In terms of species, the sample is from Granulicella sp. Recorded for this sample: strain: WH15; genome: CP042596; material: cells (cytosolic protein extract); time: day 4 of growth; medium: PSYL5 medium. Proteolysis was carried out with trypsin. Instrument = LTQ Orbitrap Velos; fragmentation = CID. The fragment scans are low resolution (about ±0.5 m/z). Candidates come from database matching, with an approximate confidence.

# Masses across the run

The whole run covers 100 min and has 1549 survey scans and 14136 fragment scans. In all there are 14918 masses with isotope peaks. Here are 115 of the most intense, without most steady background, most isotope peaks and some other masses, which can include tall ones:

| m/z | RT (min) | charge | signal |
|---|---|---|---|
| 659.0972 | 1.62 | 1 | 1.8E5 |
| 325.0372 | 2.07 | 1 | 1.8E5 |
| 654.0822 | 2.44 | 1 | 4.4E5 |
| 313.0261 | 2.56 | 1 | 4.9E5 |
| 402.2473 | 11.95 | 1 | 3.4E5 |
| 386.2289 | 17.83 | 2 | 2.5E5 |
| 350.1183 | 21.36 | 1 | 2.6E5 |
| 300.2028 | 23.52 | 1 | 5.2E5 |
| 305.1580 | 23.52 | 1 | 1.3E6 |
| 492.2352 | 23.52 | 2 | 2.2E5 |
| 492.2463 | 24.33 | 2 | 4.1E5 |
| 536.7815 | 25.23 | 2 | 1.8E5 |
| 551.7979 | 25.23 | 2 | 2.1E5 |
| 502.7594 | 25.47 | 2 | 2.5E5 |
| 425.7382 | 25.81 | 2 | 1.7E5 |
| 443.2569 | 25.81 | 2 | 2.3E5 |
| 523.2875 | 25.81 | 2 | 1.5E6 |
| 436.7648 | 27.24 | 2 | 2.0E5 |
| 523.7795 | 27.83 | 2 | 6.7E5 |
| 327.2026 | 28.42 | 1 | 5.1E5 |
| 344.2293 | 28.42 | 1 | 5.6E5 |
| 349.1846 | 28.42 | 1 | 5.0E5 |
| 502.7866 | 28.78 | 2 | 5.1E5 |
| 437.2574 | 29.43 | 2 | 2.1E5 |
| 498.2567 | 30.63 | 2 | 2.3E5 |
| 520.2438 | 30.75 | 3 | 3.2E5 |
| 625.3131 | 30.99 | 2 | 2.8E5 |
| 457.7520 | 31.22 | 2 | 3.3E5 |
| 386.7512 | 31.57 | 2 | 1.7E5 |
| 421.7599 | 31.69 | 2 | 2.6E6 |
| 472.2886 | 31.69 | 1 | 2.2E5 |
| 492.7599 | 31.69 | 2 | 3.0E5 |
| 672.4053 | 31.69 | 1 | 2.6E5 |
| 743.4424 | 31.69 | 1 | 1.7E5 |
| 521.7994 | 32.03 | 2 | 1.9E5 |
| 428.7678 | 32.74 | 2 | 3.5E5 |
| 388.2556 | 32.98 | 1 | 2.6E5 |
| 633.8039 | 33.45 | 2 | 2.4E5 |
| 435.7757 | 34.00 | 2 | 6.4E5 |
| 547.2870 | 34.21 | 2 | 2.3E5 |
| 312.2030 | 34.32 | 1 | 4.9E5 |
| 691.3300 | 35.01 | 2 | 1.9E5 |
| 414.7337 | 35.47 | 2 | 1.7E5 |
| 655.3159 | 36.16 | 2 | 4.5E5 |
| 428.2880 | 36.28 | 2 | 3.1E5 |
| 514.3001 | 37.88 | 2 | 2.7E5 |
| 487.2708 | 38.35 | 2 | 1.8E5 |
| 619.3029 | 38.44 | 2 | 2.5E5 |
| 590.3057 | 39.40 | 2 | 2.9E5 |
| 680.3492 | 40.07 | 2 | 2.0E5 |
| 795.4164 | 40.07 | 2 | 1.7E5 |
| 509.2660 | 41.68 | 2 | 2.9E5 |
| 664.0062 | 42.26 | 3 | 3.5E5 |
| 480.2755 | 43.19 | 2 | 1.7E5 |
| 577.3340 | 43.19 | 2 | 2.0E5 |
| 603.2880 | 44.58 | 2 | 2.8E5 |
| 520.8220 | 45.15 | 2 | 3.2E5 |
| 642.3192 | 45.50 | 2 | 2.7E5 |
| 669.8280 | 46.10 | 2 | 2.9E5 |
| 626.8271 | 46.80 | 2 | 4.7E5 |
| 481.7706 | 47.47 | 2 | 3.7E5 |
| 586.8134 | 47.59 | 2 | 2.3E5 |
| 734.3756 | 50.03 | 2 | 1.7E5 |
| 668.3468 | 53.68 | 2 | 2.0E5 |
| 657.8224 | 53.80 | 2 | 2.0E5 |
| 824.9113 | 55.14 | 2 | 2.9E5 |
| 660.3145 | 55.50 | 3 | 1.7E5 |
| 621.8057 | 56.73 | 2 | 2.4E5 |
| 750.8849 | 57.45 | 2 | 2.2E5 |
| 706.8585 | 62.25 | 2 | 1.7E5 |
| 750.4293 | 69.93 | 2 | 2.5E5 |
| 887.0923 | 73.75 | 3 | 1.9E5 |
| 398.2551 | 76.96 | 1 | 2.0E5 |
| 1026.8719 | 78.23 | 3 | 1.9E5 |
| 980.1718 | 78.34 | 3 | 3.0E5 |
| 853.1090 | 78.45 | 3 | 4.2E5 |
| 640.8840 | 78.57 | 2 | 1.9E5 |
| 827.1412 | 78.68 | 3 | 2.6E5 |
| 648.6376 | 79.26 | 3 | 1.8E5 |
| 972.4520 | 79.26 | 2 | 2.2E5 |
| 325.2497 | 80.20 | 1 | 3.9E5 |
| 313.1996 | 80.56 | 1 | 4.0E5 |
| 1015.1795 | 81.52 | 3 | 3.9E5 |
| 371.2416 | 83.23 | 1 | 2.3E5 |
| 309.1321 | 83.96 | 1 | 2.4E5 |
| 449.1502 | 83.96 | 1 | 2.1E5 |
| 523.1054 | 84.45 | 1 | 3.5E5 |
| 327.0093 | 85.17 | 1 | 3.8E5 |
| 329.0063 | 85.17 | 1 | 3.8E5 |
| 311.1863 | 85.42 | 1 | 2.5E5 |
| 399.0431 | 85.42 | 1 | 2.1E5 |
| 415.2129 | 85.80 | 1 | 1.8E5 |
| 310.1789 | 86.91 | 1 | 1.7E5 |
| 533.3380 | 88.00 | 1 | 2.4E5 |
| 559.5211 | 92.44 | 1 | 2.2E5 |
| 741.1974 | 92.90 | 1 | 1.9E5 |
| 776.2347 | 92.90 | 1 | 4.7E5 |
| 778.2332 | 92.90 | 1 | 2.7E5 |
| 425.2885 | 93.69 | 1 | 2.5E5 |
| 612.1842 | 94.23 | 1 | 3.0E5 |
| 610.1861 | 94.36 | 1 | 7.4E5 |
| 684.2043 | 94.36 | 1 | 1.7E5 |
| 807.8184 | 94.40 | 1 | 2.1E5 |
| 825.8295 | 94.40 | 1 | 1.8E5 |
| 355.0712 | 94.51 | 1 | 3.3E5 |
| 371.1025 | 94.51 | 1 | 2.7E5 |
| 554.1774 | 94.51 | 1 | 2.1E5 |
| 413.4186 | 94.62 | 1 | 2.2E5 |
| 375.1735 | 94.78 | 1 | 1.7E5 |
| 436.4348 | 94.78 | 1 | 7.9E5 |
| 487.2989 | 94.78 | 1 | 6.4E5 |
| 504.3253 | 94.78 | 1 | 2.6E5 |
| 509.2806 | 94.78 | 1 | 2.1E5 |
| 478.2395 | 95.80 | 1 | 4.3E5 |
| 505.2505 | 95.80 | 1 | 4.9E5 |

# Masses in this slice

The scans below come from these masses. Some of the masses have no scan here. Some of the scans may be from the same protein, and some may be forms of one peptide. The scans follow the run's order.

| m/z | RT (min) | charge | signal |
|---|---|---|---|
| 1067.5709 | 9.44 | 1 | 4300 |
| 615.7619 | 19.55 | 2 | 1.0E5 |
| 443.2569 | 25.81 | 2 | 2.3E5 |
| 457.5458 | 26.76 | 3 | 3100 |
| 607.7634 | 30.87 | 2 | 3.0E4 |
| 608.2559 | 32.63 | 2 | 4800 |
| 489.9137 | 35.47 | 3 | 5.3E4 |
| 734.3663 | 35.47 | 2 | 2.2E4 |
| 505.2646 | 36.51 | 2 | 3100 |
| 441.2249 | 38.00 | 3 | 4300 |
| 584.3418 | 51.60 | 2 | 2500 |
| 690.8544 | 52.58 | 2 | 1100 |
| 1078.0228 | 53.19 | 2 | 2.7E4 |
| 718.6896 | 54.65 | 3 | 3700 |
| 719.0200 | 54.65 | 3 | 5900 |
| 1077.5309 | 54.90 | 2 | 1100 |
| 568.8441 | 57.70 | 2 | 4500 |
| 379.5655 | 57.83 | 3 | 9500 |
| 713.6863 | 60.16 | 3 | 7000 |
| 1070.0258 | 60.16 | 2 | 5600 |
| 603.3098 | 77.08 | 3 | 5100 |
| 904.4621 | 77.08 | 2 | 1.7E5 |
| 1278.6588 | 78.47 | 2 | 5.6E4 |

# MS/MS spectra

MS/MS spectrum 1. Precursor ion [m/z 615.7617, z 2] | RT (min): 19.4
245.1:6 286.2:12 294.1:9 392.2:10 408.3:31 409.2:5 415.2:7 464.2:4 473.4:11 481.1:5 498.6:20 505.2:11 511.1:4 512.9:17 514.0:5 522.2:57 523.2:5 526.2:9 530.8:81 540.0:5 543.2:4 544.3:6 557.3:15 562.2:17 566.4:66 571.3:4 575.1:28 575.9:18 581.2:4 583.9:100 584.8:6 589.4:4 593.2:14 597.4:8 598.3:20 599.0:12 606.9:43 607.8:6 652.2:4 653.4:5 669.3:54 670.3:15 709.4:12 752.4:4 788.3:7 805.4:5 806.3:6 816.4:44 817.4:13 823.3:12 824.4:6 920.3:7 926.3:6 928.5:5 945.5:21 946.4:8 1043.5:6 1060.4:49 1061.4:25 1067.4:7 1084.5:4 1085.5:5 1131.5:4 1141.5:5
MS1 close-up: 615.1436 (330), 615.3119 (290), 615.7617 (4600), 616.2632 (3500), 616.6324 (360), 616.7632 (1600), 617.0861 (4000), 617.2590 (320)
Best candidate: VADEM(ox)FNNM(ox)K
Probability: 99%
From: a variant or close relative of DNA-directed RNA polymerase subunit beta' (rpoC, A0A4Q0T5L3, Granulicella sibirica)
Fragment assignments: 294.1 [y2], 408.3 [y3], 522.2 [y4], 669.3 [y5], 816.4 [y6], 945.5 [y7], 473.4 [y7^2], 1060.4 [y8], 530.8 [y8^2], 1131.5 [y9], 566.4 [y9^2], 286.2 [b3], 415.2 [b4], 562.2 [b5], 709.4 [b6], 823.3 [b7], 1084.5 [b9], 505.2 [y4-NH3], 652.2 [y5-NH3], 928.5 [y7-NH3], 1043.5 [y8-NH3], 557.3 [y9-H2O^2], 544.3 [b5-H2O], 805.4 [b7-H2O], 806.3 [b7-NH3], 920.3 [b8-NH3], 1067.4 [b9-NH3], 606.9 [p-H2O^2], 409.2 [y3 iso1], 523.2 [y4 iso1], 670.3 [y5 iso1], 817.4 [y6 iso1], 824.4 [b7 iso1], 946.4 [y7 iso1], 1061.4 [y8 iso1]

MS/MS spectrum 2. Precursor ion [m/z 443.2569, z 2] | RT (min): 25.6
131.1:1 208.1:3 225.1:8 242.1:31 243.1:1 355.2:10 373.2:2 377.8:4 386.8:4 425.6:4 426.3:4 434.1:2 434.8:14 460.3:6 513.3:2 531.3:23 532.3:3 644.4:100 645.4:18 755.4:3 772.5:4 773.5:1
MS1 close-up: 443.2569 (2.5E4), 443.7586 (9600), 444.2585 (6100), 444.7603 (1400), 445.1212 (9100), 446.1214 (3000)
Best candidate: IQLASPEK
Probability: 99%
From: DNA-directed RNA polymerase subunit beta' (rpoC, A0A4Q0T5L3, Granulicella sibirica)
Fragment assignments: 373.2 [y3], 460.3 [y4], 531.3 [y5], 644.4 [y6], 772.5 [y7], 386.8 [y7^2], 242.1 [b2], 426.3 [b4], 755.4 [y7-NH3], 377.8 [y7-H2O^2], 225.1 [b2-NH3], 355.2 [b3 or y3-H2O], 532.3 [y5 iso1], 645.4 [y6 iso1], 773.5 [y7 iso1]

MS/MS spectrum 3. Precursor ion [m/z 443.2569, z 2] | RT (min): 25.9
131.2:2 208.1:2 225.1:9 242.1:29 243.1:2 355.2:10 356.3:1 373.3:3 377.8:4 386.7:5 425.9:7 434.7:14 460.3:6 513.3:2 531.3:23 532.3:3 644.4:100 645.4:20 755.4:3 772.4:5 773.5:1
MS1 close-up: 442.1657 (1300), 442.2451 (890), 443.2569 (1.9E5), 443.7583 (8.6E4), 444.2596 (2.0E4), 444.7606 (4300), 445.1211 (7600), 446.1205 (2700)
Same precursor as scan 2 and at about the same time. Recurring here: scan 2's b2, y3, y4, y5, y6, y7 and y7^2.
Best candidate: IQLASPEK
Probability: 99%
From: DNA-directed RNA polymerase subunit beta' (rpoC, A0A4Q0T5L3, Granulicella sibirica)
Fragment assignments: 373.3 [y3], 460.3 [y4], 531.3 [y5], 644.4 [y6], 772.4 [y7], 386.7 [y7^2], 242.1 [b2], 355.2 [b3], 755.4 [y7-NH3], 377.8 [y7-H2O^2], 225.1 [b2-NH3], 532.3 [y5 iso1], 645.4 [y6 iso1], 773.5 [y7 iso1]

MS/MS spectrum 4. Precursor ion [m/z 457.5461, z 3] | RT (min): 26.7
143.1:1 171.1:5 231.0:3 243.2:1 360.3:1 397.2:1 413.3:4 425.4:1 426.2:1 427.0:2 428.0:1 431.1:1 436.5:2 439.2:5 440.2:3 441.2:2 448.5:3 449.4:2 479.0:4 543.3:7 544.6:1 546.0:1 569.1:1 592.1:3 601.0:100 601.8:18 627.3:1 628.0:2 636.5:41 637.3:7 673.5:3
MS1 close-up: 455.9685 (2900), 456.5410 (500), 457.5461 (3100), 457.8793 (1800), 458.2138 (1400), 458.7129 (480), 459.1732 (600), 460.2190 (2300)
Relative to scan 1, this peptide measures about 140.11 Da heavier. Moved by the same mass, divided by the ion's charge: scan 1's y7^2 to 543.3 (y8^2 here), y8^2 to 601.0 (y9^2 here), y9^2 to 636.5 (y10^2 here).
Best candidate: VADEMFNNM(ox)KR
Probability: 85%
Could also be: VADEM(ox)FNNMKR 10%
From: a variant or close relative of DNA-directed RNA polymerase subunit beta' (rpoC, A0A4Q0T5L3, Granulicella sibirica)
Fragment assignments for the first candidate: 413.3 [y6^2], 479.0 [y7^2], 543.3 [y8^2], 601.0 [y9^2], 636.5 [y10^2], 171.1 [b2]

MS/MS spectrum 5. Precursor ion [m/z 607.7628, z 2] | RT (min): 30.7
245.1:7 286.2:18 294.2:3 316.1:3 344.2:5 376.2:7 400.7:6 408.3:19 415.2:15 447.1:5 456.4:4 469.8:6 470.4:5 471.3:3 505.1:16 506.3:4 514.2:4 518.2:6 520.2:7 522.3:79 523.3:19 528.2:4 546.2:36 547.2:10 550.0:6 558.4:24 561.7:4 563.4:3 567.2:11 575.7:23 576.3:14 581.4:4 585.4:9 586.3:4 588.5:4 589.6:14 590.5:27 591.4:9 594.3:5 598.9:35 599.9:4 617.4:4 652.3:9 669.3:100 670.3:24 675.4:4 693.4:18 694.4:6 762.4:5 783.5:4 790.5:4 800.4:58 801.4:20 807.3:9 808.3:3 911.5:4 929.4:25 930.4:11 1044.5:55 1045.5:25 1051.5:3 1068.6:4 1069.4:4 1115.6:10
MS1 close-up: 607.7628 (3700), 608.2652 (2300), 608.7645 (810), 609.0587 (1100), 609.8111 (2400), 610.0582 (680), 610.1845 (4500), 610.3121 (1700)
Compared with scan 1, the neutral mass is about 16.00 Da lighter. Recurring here: scan 1's b3, b4, y2, y3, y4 and y5. Moved by the same mass: scan 1's b5 to 546.2, b6 to 693.4, b7 to 807.3, b9 to 1068.6, y6 to 800.4.
Best candidate: VADEMFNNM(ox)K
Probability: 99%
From: a variant or close relative of DNA-directed RNA polymerase subunit beta' (rpoC, A0A4Q0T5L3, Granulicella sibirica)
Fragment assignments: 294.2 [y2], 408.3 [y3], 522.3 [y4], 669.3 [y5], 800.4 [y6], 400.7 [y6^2], 929.4 [y7], 1044.5 [y8], 1115.6 [y9], 558.4 [y9^2], 286.2 [b3], 415.2 [b4], 546.2 [b5], 693.4 [b6], 807.3 [b7], 1068.6 [b9], 652.3 [y5-NH3], 911.5 [y7-H2O], 528.2 [b5-H2O], 675.4 [b6-H2O], 790.5 [b7-NH3], 1051.5 [b9-NH3], 598.9 [p-H2O^2], 523.3 [y4 iso1], 547.2 [b5 iso1], 670.3 [y5 iso1], 694.4 [b6 iso1], 801.4 [y6 iso1], 808.3 [b7 iso1], 930.4 [y7 iso1], 1045.5 [y8 iso1]

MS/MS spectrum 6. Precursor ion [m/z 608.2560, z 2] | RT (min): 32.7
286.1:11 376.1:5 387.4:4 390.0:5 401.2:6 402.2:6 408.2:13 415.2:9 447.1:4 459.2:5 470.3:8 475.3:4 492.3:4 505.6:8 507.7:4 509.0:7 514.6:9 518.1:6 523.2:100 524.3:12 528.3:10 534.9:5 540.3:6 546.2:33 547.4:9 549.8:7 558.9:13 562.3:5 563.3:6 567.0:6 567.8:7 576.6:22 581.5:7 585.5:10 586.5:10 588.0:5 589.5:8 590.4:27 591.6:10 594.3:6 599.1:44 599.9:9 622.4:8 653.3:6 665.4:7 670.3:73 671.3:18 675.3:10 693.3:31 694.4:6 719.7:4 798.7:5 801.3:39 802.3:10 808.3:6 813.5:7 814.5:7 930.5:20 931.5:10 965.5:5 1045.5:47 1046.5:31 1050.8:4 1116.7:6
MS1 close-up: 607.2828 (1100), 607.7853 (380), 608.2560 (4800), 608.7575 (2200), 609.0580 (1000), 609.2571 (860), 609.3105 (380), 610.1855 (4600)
Compared with scan 5, the neutral mass is about 0.99 Da heavier. The peaks in common include that scan's b3, b4, b5, b6 and y3.
Best candidate: VADEMFN(deam)NM(ox)K
Probability: 98%
From: a variant or close relative of DNA-directed RNA polymerase subunit beta' (rpoC, A0A4Q0T5L3, Granulicella sibirica)
Fragment assignments: 408.2 [y3], 523.2 [y4], 670.3 [y5], 801.3 [y6], 401.2 [y6^2], 930.5 [y7], 1045.5 [y8], 558.9 [y9^2], 286.1 [b3], 415.2 [b4], 546.2 [b5], 693.3 [b6], 808.3 [b7], 653.3 [y5-NH3], 675.3 [b6-H2O], 599.1 [p-H2O^2], 524.3 [y4 iso1], 671.3 [y5 iso1], 694.4 [b6 iso1], 802.3 [y6 iso1], 931.5 [y7 iso1], 1046.5 [y8 iso1]

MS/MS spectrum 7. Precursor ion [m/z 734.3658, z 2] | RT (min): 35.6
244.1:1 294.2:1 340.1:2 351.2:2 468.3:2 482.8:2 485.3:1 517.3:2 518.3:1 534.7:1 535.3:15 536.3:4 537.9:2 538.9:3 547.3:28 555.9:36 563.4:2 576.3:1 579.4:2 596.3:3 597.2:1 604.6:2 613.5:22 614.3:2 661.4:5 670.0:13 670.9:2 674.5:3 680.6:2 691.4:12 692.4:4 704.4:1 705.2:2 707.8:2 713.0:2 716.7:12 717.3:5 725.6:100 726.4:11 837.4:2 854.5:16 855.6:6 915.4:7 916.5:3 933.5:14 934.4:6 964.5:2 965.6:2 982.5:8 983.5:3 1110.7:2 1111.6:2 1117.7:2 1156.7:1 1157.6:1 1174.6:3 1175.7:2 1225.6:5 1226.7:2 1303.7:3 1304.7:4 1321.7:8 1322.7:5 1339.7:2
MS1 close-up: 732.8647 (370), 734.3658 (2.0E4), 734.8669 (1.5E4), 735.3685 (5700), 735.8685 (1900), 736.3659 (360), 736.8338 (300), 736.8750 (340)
Best candidate: ELDQQYRPSGFK
Probability: 99%
From: DNA-directed RNA polymerase subunit beta' (rpoC, A0A4Q0T5L3, Granulicella sibirica)
Fragment assignments: 294.2 [y2], 351.2 [y3], 535.3 [y5], 691.4 [y6], 854.5 [y7], 982.5 [y8], 555.9 [y9^2], 1225.6 [y10], 613.5 [y10^2], 670.0 [y11^2], 933.5 [b7], 1117.7 [b9], 1174.6 [b10], 517.3 [y5-H2O], 674.5 [y6-NH3], 837.4 [y7-NH3], 965.6 [y8-NH3], 482.8 [y8-H2O^2], 596.3 [b5-H2O], 915.4 [b7-H2O], 1303.7 [b11-H2O], 1304.7 [b11-NH3], 547.3 [y9-H2O^2 or y9-NH3^2], 725.6 [p-H2O^2], 536.3 [y5 iso1], 692.4 [y6 iso1], 855.6 [y7 iso1], 934.4 [b7 iso1], 983.5 [y8 iso1], 1175.7 [b10 iso1], 1226.7 [y10 iso1]

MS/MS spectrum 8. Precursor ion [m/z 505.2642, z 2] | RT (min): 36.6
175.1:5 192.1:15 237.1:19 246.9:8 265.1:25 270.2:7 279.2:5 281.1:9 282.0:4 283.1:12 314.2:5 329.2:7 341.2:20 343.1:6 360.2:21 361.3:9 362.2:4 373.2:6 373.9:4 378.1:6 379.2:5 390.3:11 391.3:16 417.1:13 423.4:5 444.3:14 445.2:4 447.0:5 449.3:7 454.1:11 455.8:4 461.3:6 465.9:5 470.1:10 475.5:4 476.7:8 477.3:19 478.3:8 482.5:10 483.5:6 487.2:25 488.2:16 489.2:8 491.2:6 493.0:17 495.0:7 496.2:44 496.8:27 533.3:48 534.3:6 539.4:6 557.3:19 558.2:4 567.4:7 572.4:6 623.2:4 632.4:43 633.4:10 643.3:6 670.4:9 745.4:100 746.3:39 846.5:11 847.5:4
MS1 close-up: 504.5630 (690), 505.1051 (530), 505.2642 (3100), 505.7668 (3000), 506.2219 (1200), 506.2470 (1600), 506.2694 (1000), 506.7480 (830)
Best candidate: YTLVGEAEK
Probability: 85%
From: a variant or close relative of DNA-directed RNA polymerase subunit beta' (rpoC, A0A4Q0T5L3, Granulicella sibirica)
Fragment assignments: 533.3 [y5], 632.4 [y6], 745.4 [y7], 846.5 [y8], 265.1 [b2], 477.3 [b4], 329.2 [y3-H2O], 360.2 [b3-H2O], 237.1 [a2], 449.3 [a4], 496.2 [p-H2O^2], 478.3 [b4 iso1], 633.4 [y6 iso1], 746.3 [y7 iso1], 847.5 [y8 iso1]

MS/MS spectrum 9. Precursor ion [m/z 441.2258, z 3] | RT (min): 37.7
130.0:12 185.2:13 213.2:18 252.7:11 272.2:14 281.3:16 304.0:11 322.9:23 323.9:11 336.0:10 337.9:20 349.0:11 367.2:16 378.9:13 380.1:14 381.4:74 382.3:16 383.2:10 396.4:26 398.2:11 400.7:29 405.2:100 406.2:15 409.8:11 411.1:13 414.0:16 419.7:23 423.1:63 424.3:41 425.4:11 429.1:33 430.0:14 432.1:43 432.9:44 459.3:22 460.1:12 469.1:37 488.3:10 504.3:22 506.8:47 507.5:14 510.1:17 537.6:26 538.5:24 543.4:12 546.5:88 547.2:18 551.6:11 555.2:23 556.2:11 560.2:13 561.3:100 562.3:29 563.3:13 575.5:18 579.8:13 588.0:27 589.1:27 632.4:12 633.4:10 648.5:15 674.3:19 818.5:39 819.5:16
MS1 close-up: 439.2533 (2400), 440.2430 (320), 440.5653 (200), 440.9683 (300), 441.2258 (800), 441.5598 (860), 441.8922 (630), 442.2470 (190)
Best candidate: VIQM(ox)WSGVTER
Probability: 99%
From: a variant or close relative of DNA-directed RNA polymerase subunit beta' (rpoC, A0A4Q0T5L3, Granulicella sibirica)
Fragment assignments: 304.0 [y2], 405.2 [y3], 504.3 [y4], 561.3 [y5], 281.3 [y5^2], 648.5 [y6], 555.2 [y9^2], 213.2 [b2], 488.3 [b4], 674.3 [b5], 337.9 [b5^2], 381.4 [b6^2], 818.5 [b7], 409.8 [b7^2], 459.3 [b8^2], 510.1 [b9^2], 185.2 [a2], 406.2 [y3 iso1], 562.3 [y5 iso1], 819.5 [b7 iso1]

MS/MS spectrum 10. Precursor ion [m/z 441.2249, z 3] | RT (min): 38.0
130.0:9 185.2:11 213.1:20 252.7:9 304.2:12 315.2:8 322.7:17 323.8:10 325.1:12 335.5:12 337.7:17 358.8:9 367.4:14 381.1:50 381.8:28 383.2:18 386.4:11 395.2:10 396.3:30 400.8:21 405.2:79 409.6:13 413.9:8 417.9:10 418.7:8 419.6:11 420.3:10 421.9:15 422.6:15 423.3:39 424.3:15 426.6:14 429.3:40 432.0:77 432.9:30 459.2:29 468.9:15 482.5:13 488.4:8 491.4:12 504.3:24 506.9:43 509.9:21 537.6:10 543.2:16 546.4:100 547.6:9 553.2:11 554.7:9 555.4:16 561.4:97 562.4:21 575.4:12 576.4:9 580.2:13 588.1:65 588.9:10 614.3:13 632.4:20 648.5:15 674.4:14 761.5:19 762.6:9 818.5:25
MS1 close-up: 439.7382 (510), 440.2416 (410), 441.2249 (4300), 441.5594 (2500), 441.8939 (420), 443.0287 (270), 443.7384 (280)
Same precursor as scan 9 and at about the same time. Recurring here: that scan's b7, b8^2, b9^2, y2, y3, y4, y5 and y9^2.
Best candidate: VIQM(ox)WSGVTER
Probability: 99%
From: a variant or close relative of DNA-directed RNA polymerase subunit beta' (rpoC, A0A4Q0T5L3, Granulicella sibirica)
Fragment assignments: 304.2 [y2], 405.2 [y3], 504.3 [y4], 561.4 [y5], 417.9 [y7^2], 491.4 [y8^2], 555.4 [y9^2], 213.1 [b2], 488.4 [b4], 674.4 [b5], 337.7 [b5^2], 761.5 [b6], 381.1 [b6^2], 818.5 [b7], 459.2 [b8^2], 509.9 [b9^2], 546.4 [y9-H2O^2], 185.2 [a2], 562.4 [y5 iso1], 762.6 [b6 iso1]

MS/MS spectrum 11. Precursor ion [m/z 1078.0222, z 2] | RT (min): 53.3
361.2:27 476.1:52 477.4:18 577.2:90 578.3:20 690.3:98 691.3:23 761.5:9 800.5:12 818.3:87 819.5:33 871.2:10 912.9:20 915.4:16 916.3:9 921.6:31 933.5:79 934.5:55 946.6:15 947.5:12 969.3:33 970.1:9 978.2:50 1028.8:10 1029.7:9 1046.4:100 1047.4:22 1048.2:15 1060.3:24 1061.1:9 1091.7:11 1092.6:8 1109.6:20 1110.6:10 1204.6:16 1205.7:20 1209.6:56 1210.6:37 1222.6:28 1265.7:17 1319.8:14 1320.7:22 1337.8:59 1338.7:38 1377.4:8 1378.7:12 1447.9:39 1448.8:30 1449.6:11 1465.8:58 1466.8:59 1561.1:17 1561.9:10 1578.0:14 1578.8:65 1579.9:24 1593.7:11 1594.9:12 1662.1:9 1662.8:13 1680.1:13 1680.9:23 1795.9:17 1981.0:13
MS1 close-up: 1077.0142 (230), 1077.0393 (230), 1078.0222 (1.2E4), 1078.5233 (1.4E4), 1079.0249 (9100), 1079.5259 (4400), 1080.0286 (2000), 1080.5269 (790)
Best candidate: TVLTM(ox)QQQYLDGAITN(deam)GER
Probability: 95%
From: a variant or close relative of DNA-directed RNA polymerase subunit beta' (rpoC, A0A4Q0T5L3, Granulicella sibirica)
Fragment assignments: 361.2 [y3], 476.1 [y4], 577.2 [y5], 761.5 [y7], 933.5 [y9], 1046.4 [y10], 1209.6 [y11], 1337.8 [y12], 1465.8 [y13], 1593.7 [y14], 871.2 [y15^2], 921.6 [y16^2], 978.2 [y17^2], 946.6 [b8], 1109.6 [b9], 1222.6 [b10], 1578.8 [b14], 1680.1 [b15], 1981.0 [b18], 915.4 [y9-H2O], 1204.6 [b10-H2O], 1205.7 [b10-NH3], 1662.8 [b15-NH3], 690.3 [y6 or b6], 800.5 [b7-H2O or y8-H2O], 818.3 [y8 or b7], 1319.8 [b11-H2O or y12-H2O], 1320.7 [b11-NH3 or y12-NH3], 578.3 [y5 iso1], 916.3 [y9-H2O iso1], 934.5 [y9 iso1], 1047.4 [y10 iso1], 1110.6 [b9 iso1], 1210.6 [y11 iso1], 1338.7 [y12 iso1], 1466.8 [y13 iso1], 1579.9 [b14 iso1], 1594.9 [y14 iso1]

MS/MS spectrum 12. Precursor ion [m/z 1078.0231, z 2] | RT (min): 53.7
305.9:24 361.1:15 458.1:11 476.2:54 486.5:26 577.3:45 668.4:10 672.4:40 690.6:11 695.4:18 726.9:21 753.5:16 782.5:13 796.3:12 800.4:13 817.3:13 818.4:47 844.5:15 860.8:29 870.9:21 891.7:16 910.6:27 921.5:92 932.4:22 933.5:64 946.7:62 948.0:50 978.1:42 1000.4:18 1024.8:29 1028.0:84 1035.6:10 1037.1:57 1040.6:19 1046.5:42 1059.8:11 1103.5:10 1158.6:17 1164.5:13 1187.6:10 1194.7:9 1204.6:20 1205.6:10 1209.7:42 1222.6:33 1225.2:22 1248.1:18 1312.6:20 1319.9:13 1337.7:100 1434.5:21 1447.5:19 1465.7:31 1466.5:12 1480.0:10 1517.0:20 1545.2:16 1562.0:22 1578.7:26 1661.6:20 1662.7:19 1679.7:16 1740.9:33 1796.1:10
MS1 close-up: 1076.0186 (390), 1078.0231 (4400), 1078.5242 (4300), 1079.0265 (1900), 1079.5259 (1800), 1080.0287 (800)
The same precursor as scan 11 and at about the same time. Recurring here: scan 11's y9, y10, y11, y12, y13, y15^2, y16^2 and y17^2.
Best candidate: TVLTM(ox)QQQYLDGAITN(deam)GER
Probability: 95%
From: a variant or close relative of DNA-directed RNA polymerase subunit beta' (rpoC, A0A4Q0T5L3, Granulicella sibirica)
Fragment assignments: 361.1 [y3], 476.2 [y4], 577.3 [y5], 933.5 [y9], 1046.5 [y10], 1209.7 [y11], 1337.7 [y12], 1465.7 [y13], 1740.9 [y15], 870.9 [y15^2], 921.5 [y16^2], 978.1 [y17^2], 1028.0 [y18^2], 1222.6 [b10], 1578.7 [b14], 672.4 [b6-H2O], 1204.6 [b10-H2O], 800.4 [y8-H2O or b7-H2O], 818.4 [y8 or b7]

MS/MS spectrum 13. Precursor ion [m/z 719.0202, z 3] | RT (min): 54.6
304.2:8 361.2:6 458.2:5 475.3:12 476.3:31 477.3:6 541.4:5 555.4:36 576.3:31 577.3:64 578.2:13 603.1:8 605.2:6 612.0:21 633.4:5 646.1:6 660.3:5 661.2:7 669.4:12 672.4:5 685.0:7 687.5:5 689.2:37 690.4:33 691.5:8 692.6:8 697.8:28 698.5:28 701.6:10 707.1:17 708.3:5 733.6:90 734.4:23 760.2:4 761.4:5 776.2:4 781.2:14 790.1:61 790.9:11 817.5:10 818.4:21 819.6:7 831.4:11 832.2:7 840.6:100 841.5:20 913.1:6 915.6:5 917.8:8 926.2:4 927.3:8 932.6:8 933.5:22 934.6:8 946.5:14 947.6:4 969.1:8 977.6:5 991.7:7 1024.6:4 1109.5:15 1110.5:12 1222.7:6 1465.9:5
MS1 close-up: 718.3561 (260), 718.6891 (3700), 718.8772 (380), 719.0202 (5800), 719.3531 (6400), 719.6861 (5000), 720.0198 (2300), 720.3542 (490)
The same neutral mass as scan 12, in a different charge state. Shared peaks include scan 12's b10, y3, y4, y5 and y9.
Best candidate: TVLTM(ox)QQQYLDGAITN(deam)GER
Probability: 65%
Could also be: TVLTM(ox)QQQYLDGAITNGER as its M+1 isotope 30%
From: a variant or close relative of DNA-directed RNA polymerase subunit beta' (rpoC, A0A4Q0T5L3, Granulicella sibirica)
Fragment assignments for the first candidate: 304.2 [y2], 361.2 [y3], 476.3 [y4], 577.3 [y5], 761.4 [y7], 933.5 [y9], 605.2 [y11^2], 946.5 [b8], 1109.5 [b9], 555.4 [b9^2], 1222.7 [b10], 612.0 [b10^2], 697.8 [b12^2], 790.1 [b14^2], 840.6 [b15^2], 969.1 [y17-H2O^2], 689.2 [b12-H2O^2], 781.2 [b14-H2O^2], 831.4 [b15-H2O^2], 669.4 [y12^2 or b11^2], 690.4 [y6 or b6], 733.6 [y13^2 or b13^2], 818.4 [y8 or b7], 477.3 [y4 iso1], 578.2 [y5 iso1], 934.6 [y9 iso1], 947.6 [b8 iso1], 1110.5 [b9 iso1]

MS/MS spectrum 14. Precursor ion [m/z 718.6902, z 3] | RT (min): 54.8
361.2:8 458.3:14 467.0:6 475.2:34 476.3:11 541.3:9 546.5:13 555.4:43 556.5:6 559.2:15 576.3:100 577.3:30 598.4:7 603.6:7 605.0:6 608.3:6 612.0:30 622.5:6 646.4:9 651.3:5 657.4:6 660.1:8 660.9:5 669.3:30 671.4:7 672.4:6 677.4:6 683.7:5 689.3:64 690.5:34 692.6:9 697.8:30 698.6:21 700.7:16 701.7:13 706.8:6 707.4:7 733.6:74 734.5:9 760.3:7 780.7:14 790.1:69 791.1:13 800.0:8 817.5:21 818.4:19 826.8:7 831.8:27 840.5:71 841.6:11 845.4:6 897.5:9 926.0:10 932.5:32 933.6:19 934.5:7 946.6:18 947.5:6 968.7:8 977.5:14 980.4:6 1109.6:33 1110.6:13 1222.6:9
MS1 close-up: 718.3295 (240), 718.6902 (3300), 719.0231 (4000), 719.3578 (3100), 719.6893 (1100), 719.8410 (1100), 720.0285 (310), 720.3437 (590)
Against scan 11, the neutral mass is about 0.98 Da lighter. Shared peaks include scan 11's b8, b9, b10 and y3.
Best candidate: TVLTM(ox)QQQYLDGAITNGER
Probability: 99%
From: a variant or close relative of DNA-directed RNA polymerase subunit beta' (rpoC, A0A4Q0T5L3, Granulicella sibirica)
Fragment assignments: 361.2 [y3], 475.2 [y4], 576.3 [y5], 689.3 [y6], 760.3 [y7], 817.5 [y8], 932.5 [y9], 467.0 [y9^2], 605.0 [y11^2], 977.5 [y17^2], 946.6 [b8], 1109.6 [b9], 555.4 [b9^2], 1222.6 [b10], 612.0 [b10^2], 697.8 [b12^2], 733.6 [b13^2], 790.1 [b14^2], 840.5 [b15^2], 897.5 [b16^2], 926.0 [b17^2], 559.2 [y5-NH3], 671.4 [y6-H2O], 968.7 [y17-H2O^2], 546.5 [b9-H2O^2], 476.3 [y4 iso1], 577.3 [y5 iso1], 933.6 [y9 iso1], 947.5 [b8 iso1], 1110.6 [b9 iso1]

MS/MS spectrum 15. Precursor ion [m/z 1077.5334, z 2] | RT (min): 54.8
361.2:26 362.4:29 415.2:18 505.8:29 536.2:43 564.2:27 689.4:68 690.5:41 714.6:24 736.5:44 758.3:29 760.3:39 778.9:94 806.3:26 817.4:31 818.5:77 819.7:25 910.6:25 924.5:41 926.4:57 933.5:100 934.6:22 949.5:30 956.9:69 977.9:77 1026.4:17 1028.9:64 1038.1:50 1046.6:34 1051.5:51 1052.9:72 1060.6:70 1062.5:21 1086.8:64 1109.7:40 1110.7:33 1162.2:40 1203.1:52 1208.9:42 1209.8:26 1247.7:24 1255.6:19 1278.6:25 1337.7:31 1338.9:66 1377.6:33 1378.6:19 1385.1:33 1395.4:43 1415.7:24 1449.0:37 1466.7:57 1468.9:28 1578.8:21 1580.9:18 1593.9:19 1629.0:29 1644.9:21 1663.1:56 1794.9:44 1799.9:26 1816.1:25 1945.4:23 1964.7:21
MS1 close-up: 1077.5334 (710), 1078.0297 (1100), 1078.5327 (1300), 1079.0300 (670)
Same neutral mass as scan 14, at another charge and at about the same time. The peaks in common include that scan's b9, y3, y6, y7, y8 and y17^2.
Best candidate: TVLTM(ox)QQQYLDGAITNGER
Probability: 99%
From: a variant or close relative of DNA-directed RNA polymerase subunit beta' (rpoC, A0A4Q0T5L3, Granulicella sibirica)
Fragment assignments: 361.2 [y3], 689.4 [y6], 760.3 [y7], 817.4 [y8], 1208.9 [y11], 977.9 [y17^2], 415.2 [b4], 818.5 [b7], 1109.7 [b9], 1337.7 [b11], 1578.8 [b14], 1110.7 [b9 iso1], 1209.8 [y11 iso1]

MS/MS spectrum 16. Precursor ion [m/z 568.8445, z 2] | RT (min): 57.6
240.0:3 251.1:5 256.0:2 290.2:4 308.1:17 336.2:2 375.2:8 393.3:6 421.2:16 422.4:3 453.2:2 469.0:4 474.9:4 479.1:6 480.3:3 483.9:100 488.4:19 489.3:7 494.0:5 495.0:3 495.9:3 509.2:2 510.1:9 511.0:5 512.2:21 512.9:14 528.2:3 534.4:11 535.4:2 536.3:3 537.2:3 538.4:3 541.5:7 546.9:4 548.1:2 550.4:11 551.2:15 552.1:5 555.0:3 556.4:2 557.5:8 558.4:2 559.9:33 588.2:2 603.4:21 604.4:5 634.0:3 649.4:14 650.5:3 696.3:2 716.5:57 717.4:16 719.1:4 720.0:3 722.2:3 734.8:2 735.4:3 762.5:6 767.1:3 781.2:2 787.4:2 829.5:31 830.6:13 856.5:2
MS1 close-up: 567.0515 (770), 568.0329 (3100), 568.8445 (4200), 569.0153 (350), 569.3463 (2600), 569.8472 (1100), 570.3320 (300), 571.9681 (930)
Best candidate: IGHLLDISLR
Probability: 99%
From: DNA-directed RNA polymerase subunit beta' (rpoC, A0A4Q0T5L3, Granulicella sibirica)
Fragment assignments: 375.2 [y3], 488.4 [y4], 603.4 [y5], 716.5 [y6], 829.5 [y7], 483.9 [y8^2], 512.2 [y9^2], 308.1 [b3], 421.2 [b4], 534.4 [b5], 649.4 [b6], 762.5 [b7], 290.2 [b3-H2O], 393.3 [a4], 559.9 [p-H2O^2], 489.3 [y4 iso1], 535.4 [b5 iso1], 604.4 [y5 iso1], 650.5 [b6 iso1], 717.4 [y6 iso1], 830.6 [y7 iso1]

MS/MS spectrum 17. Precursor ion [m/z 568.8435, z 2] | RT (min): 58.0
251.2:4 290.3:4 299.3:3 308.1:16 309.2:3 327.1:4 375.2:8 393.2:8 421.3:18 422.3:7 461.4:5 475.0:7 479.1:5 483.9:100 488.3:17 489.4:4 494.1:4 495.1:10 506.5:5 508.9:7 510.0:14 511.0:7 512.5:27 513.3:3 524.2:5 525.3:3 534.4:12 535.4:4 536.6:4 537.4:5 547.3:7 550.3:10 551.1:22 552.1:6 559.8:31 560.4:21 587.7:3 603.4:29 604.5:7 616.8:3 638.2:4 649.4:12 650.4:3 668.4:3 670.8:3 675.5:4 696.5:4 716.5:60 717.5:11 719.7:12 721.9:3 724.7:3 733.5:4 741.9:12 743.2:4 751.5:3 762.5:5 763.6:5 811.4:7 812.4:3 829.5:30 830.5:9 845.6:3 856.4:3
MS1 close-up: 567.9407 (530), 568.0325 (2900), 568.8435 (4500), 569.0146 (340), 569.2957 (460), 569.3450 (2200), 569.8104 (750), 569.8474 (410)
Same precursor as scan 16 and at about the same time. Shared peaks include that scan's b7, y3, y4, y5, y6, y7, y8^2 and y9^2.
Best candidate: IGHLLDISLR
Probability: 99%
From: DNA-directed RNA polymerase subunit beta' (rpoC, A0A4Q0T5L3, Granulicella sibirica)
Fragment assignments: 375.2 [y3], 488.3 [y4], 603.4 [y5], 716.5 [y6], 829.5 [y7], 483.9 [y8^2], 512.5 [y9^2], 308.1 [b3], 421.3 [b4], 534.4 [b5], 649.4 [b6], 762.5 [b7], 393.2 [a4], 559.8 [p-H2O^2], 422.3 [b4 iso1], 489.4 [y4 iso1], 535.4 [b5 iso1], 604.5 [y5 iso1], 650.4 [b6 iso1], 717.5 [y6 iso1], 830.5 [y7 iso1]

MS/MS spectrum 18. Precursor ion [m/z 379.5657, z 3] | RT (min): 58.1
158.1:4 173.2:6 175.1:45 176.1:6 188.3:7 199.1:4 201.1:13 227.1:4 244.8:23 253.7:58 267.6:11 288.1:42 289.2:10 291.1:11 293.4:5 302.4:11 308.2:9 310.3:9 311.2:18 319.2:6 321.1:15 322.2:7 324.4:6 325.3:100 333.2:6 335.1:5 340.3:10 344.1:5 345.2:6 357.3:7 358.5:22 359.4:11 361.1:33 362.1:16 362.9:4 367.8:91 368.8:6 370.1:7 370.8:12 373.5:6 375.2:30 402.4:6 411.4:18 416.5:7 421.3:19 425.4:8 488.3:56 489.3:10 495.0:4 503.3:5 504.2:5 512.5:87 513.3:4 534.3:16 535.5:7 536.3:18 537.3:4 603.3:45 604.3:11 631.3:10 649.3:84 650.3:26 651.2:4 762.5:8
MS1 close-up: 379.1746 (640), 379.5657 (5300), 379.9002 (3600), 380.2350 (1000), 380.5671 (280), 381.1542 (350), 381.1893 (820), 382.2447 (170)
Same neutral mass as scan 16, in a different charge state. Shared peaks include that scan's b4, b5, b6, b7, y3, y4, y5 and y9^2.
Best candidate: IGHLLDISLR
Probability: 99%
From: DNA-directed RNA polymerase subunit beta' (rpoC, A0A4Q0T5L3, Granulicella sibirica)
Fragment assignments: 175.1 [y1], 288.1 [y2], 375.2 [y3], 488.3 [y4], 244.8 [y4^2], 603.3 [y5], 302.4 [y5^2], 512.5 [y9^2], 308.2 [b3], 421.3 [b4], 534.3 [b5], 267.6 [b5^2], 649.3 [b6], 325.3 [b6^2], 762.5 [b7], 425.4 [b8^2], 357.3 [y3-H2O], 631.3 [b6-H2O], 489.3 [y4 iso1], 604.3 [y5 iso1], 650.3 [b6 iso1]

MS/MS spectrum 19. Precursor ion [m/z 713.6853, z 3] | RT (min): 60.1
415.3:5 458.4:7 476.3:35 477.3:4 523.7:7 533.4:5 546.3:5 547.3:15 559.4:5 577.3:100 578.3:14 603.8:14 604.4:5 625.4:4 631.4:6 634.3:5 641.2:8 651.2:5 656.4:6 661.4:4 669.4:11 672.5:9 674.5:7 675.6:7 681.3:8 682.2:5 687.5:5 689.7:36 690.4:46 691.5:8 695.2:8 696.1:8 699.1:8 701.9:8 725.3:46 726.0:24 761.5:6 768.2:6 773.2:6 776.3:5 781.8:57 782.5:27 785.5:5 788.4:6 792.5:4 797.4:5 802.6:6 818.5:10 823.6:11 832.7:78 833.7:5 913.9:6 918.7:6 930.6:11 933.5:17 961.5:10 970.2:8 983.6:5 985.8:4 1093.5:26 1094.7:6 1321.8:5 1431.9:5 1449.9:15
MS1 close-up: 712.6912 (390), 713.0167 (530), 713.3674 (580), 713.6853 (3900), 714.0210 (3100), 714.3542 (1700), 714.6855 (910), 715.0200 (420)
Against scan 11, the neutral mass is about 16.00 Da lighter. Shared peaks include scan 11's y4, y5, y7 and y9. Moved by the same mass, divided by the ion's charge: scan 11's b8 to 930.6, b9 to 1093.5, y17^2 to 970.2.
Best candidate: TVLTMQQQYLDGAITN(deam)GER
Probability: 95%
From: a variant or close relative of DNA-directed RNA polymerase subunit beta' (rpoC, A0A4Q0T5L3, Granulicella sibirica)
Fragment assignments: 476.3 [y4], 577.3 [y5], 690.4 [y6], 761.5 [y7], 818.5 [y8], 933.5 [y9], 669.4 [y12^2], 797.4 [y14^2], 970.2 [y17^2], 415.3 [b4], 546.3 [b5], 674.5 [b6], 802.6 [b7], 930.6 [b8], 1093.5 [b9], 547.3 [b9^2], 603.8 [b10^2], 1321.8 [b11], 661.4 [b11^2], 689.7 [b12^2], 1449.9 [b13], 725.3 [b13^2], 781.8 [b14^2], 832.7 [b15^2], 918.7 [b17^2], 559.4 [y5-H2O], 672.5 [y6-H2O], 788.4 [y14-H2O^2], 656.4 [b6-H2O], 785.5 [b7-NH3], 823.6 [b15-H2O^2], 477.3 [y4 iso1], 578.3 [y5 iso1], 691.5 [y6 iso1], 1094.7 [b9 iso1]

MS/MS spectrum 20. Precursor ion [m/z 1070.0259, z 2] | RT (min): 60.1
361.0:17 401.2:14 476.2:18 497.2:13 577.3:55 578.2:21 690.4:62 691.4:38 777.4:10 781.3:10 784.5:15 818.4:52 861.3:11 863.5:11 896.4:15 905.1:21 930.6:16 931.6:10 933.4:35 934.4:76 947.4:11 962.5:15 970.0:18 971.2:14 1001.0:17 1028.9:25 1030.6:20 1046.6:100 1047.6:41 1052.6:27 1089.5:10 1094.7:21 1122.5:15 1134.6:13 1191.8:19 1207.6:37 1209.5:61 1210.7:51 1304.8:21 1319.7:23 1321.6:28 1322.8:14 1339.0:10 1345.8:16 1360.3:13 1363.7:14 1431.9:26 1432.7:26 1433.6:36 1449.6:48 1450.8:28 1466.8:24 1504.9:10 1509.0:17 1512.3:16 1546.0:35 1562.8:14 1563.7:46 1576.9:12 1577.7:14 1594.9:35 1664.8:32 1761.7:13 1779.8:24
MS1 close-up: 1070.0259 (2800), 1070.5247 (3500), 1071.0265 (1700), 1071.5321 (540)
The same neutral mass as scan 19, in a different charge state and at about the same time. Shared peaks include scan 19's b11, b13, y4, y5, y6, y8, y9 and y17^2.
Best candidate: TVLTMQQQYLDGAITN(deam)GER
Probability: 95%
From: a variant or close relative of DNA-directed RNA polymerase subunit beta' (rpoC, A0A4Q0T5L3, Granulicella sibirica)
Fragment assignments: 361.0 [y3], 476.2 [y4], 577.3 [y5], 690.4 [y6], 818.4 [y8], 933.4 [y9], 1046.6 [y10], 1209.5 [y11], 970.0 [y17^2], 1321.6 [b11], 1449.6 [b13], 1562.8 [b14], 1319.7 [y12-H2O], 1761.7 [b16-NH3], 578.2 [y5 iso1], 1047.6 [y10 iso1], 1210.7 [y11 iso1], 1322.8 [b11 iso1], 1450.8 [b13 iso1]

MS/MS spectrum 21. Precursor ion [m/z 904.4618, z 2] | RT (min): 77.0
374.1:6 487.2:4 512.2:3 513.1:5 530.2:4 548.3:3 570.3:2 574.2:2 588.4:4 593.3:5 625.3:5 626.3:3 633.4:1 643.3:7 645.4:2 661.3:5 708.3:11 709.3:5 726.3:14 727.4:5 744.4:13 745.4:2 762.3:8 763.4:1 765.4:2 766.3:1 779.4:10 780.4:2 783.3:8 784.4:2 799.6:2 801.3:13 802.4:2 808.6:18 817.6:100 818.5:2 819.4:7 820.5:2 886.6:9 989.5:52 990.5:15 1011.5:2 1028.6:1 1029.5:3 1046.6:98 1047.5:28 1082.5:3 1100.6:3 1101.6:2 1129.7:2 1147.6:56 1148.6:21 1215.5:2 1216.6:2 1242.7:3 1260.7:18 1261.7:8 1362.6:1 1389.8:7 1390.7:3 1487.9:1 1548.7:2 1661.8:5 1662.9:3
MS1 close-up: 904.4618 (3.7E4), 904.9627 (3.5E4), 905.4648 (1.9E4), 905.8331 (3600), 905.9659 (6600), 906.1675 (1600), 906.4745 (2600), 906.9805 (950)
Best candidate: SSPFELTGPIADFDAIK
Probability: 99%
From: DNA-directed RNA polymerase subunit beta' (rpoC, A0A4Q0T5L3, Granulicella sibirica)
Fragment assignments: 593.3 [y5], 708.3 [y6], 779.4 [y7], 989.5 [y9], 1046.6 [y10], 1147.6 [y11], 1260.7 [y12], 1389.8 [y13], 817.6 [y15^2], 548.3 [b5], 661.3 [b6], 762.3 [b7], 819.4 [b8], 1100.6 [b11], 1215.5 [b12], 1362.6 [b13], 1548.7 [b15], 1661.8 [b16], 1242.7 [y12-H2O], 808.6 [y15-H2O^2], 530.2 [b5-H2O], 643.3 [b6-H2O], 744.4 [b7-H2O], 801.3 [b8-H2O], 1011.5 [b10-H2O], 1082.5 [b11-H2O], 709.3 [y6 iso1], 745.4 [b7-H2O iso1], 763.4 [b7 iso1], 780.4 [y7 iso1], 802.4 [b8-H2O iso1], 820.5 [b8 iso1], 990.5 [y9 iso1], 1047.5 [y10 iso1], 1101.6 [b11 iso1], 1148.6 [y11 iso1], 1216.6 [b12 iso1], 1261.7 [y12 iso1], 1390.7 [y13 iso1], 1662.9 [b16 iso1]

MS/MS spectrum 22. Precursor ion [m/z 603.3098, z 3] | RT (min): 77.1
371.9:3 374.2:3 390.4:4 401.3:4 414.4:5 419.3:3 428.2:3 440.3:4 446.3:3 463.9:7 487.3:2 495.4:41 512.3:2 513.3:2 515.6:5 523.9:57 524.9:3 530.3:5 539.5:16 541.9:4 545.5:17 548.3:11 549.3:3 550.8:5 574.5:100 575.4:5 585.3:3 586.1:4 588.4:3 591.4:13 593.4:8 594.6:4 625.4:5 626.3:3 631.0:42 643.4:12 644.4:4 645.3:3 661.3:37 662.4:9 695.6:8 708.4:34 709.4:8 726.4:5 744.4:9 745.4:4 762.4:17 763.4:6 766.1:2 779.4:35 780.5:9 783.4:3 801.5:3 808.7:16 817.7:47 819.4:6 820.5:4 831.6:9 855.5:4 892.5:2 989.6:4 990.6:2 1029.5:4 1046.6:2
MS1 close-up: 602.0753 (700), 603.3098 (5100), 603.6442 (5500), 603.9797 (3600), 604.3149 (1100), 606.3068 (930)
Same neutral mass as scan 21, at another charge and at about the same time. Recurring here: scan 21's b7, b8, y5, y6, y7, y9, y10 and y15^2.
Best candidate: SSPFELTGPIADFDAIK
Probability: 99%
From: DNA-directed RNA polymerase subunit beta' (rpoC, A0A4Q0T5L3, Granulicella sibirica)
Fragment assignments: 446.3 [y4], 593.4 [y5], 708.4 [y6], 779.4 [y7], 892.5 [y8], 989.6 [y9], 495.4 [y9^2], 1046.6 [y10], 523.9 [y10^2], 574.5 [y11^2], 631.0 [y12^2], 695.6 [y13^2], 817.7 [y15^2], 419.3 [b4], 548.3 [b5], 661.3 [b6], 762.4 [b7], 819.4 [b8], 1029.5 [b10], 550.8 [b11^2], 831.6 [b16^2], 808.7 [y15-H2O^2], 530.3 [b5-H2O], 643.4 [b6-H2O], 744.4 [b7-H2O], 549.3 [b5 iso1], 594.6 [y5 iso1], 644.4 [b6-H2O iso1], 662.4 [b6 iso1], 709.4 [y6 iso1], 745.4 [b7-H2O iso1], 763.4 [b7 iso1], 780.5 [y7 iso1], 820.5 [b8 iso1], 990.6 [y9 iso1]

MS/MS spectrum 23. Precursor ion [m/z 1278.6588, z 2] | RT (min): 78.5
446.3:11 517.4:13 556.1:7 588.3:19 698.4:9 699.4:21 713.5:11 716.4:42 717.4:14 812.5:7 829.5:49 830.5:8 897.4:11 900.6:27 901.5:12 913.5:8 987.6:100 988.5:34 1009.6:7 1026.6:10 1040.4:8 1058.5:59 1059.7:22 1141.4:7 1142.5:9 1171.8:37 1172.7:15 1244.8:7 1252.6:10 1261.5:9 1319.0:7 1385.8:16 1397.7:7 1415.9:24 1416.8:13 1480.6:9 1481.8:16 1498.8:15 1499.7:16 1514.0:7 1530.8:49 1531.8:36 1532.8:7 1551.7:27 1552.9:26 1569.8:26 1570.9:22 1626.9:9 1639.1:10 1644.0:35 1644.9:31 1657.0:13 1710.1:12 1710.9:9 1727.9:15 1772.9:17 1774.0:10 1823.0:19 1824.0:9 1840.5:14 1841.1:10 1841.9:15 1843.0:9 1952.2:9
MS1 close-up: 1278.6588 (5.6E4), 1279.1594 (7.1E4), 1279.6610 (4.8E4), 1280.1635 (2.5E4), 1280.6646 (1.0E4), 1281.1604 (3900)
Best candidate: TIVEVNQEIDEDLASAIQAAGIEK
Probability: 99%
From: a variant or close relative of DNA-directed RNA polymerase subunit beta' (rpoC, A0A4Q0T5L3, Granulicella sibirica)
Fragment assignments: 446.3 [y4], 517.4 [y5], 588.3 [y6], 716.4 [y7], 829.5 [y8], 900.6 [y9], 987.6 [y10], 1058.5 [y11], 1415.9 [y14], 1530.8 [y15], 1644.0 [y16], 1772.9 [y17], 913.5 [b8], 1026.6 [b9], 1385.8 [b12], 1498.8 [b13], 1569.8 [b14], 1657.0 [b15], 1727.9 [b16], 698.4 [y7-H2O], 812.5 [y8-NH3], 1397.7 [y14-H2O], 1626.9 [y16-NH3], 1009.6 [b9-NH3], 1252.6 [b11-H2O], 1481.8 [b13-NH3], 1823.0 [b17-H2O], 699.4 [y7-NH3 or y14-H2O^2], 1171.8 [y12 or y22^2], 717.4 [y7 iso1], 830.5 [y8 iso1], 901.5 [y9 iso1], 988.5 [y10 iso1], 1059.7 [y11 iso1], 1416.8 [y14 iso1], 1499.7 [b13 iso1], 1531.8 [y15 iso1], 1570.9 [b14 iso1], 1644.9 [y16 iso1], 1774.0 [y17 iso1], 1824.0 [b17-H2O iso1]

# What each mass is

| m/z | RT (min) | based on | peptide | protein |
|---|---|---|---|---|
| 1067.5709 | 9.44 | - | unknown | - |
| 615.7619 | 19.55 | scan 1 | VADEM(ox)FNNM(ox)K | a variant or close relative of rpoC |
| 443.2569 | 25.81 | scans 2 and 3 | IQLASPEK | rpoC |
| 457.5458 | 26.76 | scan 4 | VADEMFNNM(ox)KR (site uncertain) | a variant or close relative of rpoC |
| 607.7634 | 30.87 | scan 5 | VADEMFNNM(ox)K | a variant or close relative of rpoC |
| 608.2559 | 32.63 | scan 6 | VADEMFN(deam)NM(ox)K | a variant or close relative of rpoC |
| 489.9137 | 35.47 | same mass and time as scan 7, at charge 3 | ELDQQYRPSGFK | rpoC |
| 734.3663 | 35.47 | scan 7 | ELDQQYRPSGFK | rpoC |
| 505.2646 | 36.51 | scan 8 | YTLVGEAEK | a variant or close relative of rpoC |
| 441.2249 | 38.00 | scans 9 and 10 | VIQM(ox)WSGVTER | a variant or close relative of rpoC |
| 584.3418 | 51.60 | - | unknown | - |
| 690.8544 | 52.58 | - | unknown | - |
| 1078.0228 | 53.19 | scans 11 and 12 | TVLTM(ox)QQQYLDGAITN(deam)GER | a variant or close relative of rpoC |
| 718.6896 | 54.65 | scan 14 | TVLTM(ox)QQQYLDGAITNGER | a variant or close relative of rpoC |
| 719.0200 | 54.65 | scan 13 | TVLTM(ox)QQQYLDGAITN(deam)GER (uncertain) | a variant or close relative of rpoC |
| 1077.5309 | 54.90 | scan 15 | TVLTM(ox)QQQYLDGAITNGER | a variant or close relative of rpoC |
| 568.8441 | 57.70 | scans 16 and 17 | IGHLLDISLR | rpoC |
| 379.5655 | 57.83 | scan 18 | IGHLLDISLR | rpoC |
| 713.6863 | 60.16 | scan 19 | TVLTMQQQYLDGAITN(deam)GER | a variant or close relative of rpoC |
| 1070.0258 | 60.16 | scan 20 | TVLTMQQQYLDGAITN(deam)GER | a variant or close relative of rpoC |
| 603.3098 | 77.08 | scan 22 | SSPFELTGPIADFDAIK | rpoC |
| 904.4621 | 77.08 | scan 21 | SSPFELTGPIADFDAIK | rpoC |
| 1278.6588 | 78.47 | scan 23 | TIVEVNQEIDEDLASAIQAAGIEK | a variant or close relative of rpoC |

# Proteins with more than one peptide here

- Scans 1, 2, 3, 4, 5, 6, 7, 8, 9, 10, 11, 12, 13, 14, 15, 16, 17, 18, 19, 20, 21, 22 and 23: 10 peptides of DNA-directed RNA polymerase subunit beta' (rpoC, A0A4Q0T5L3, Granulicella sibirica) or of its close relatives.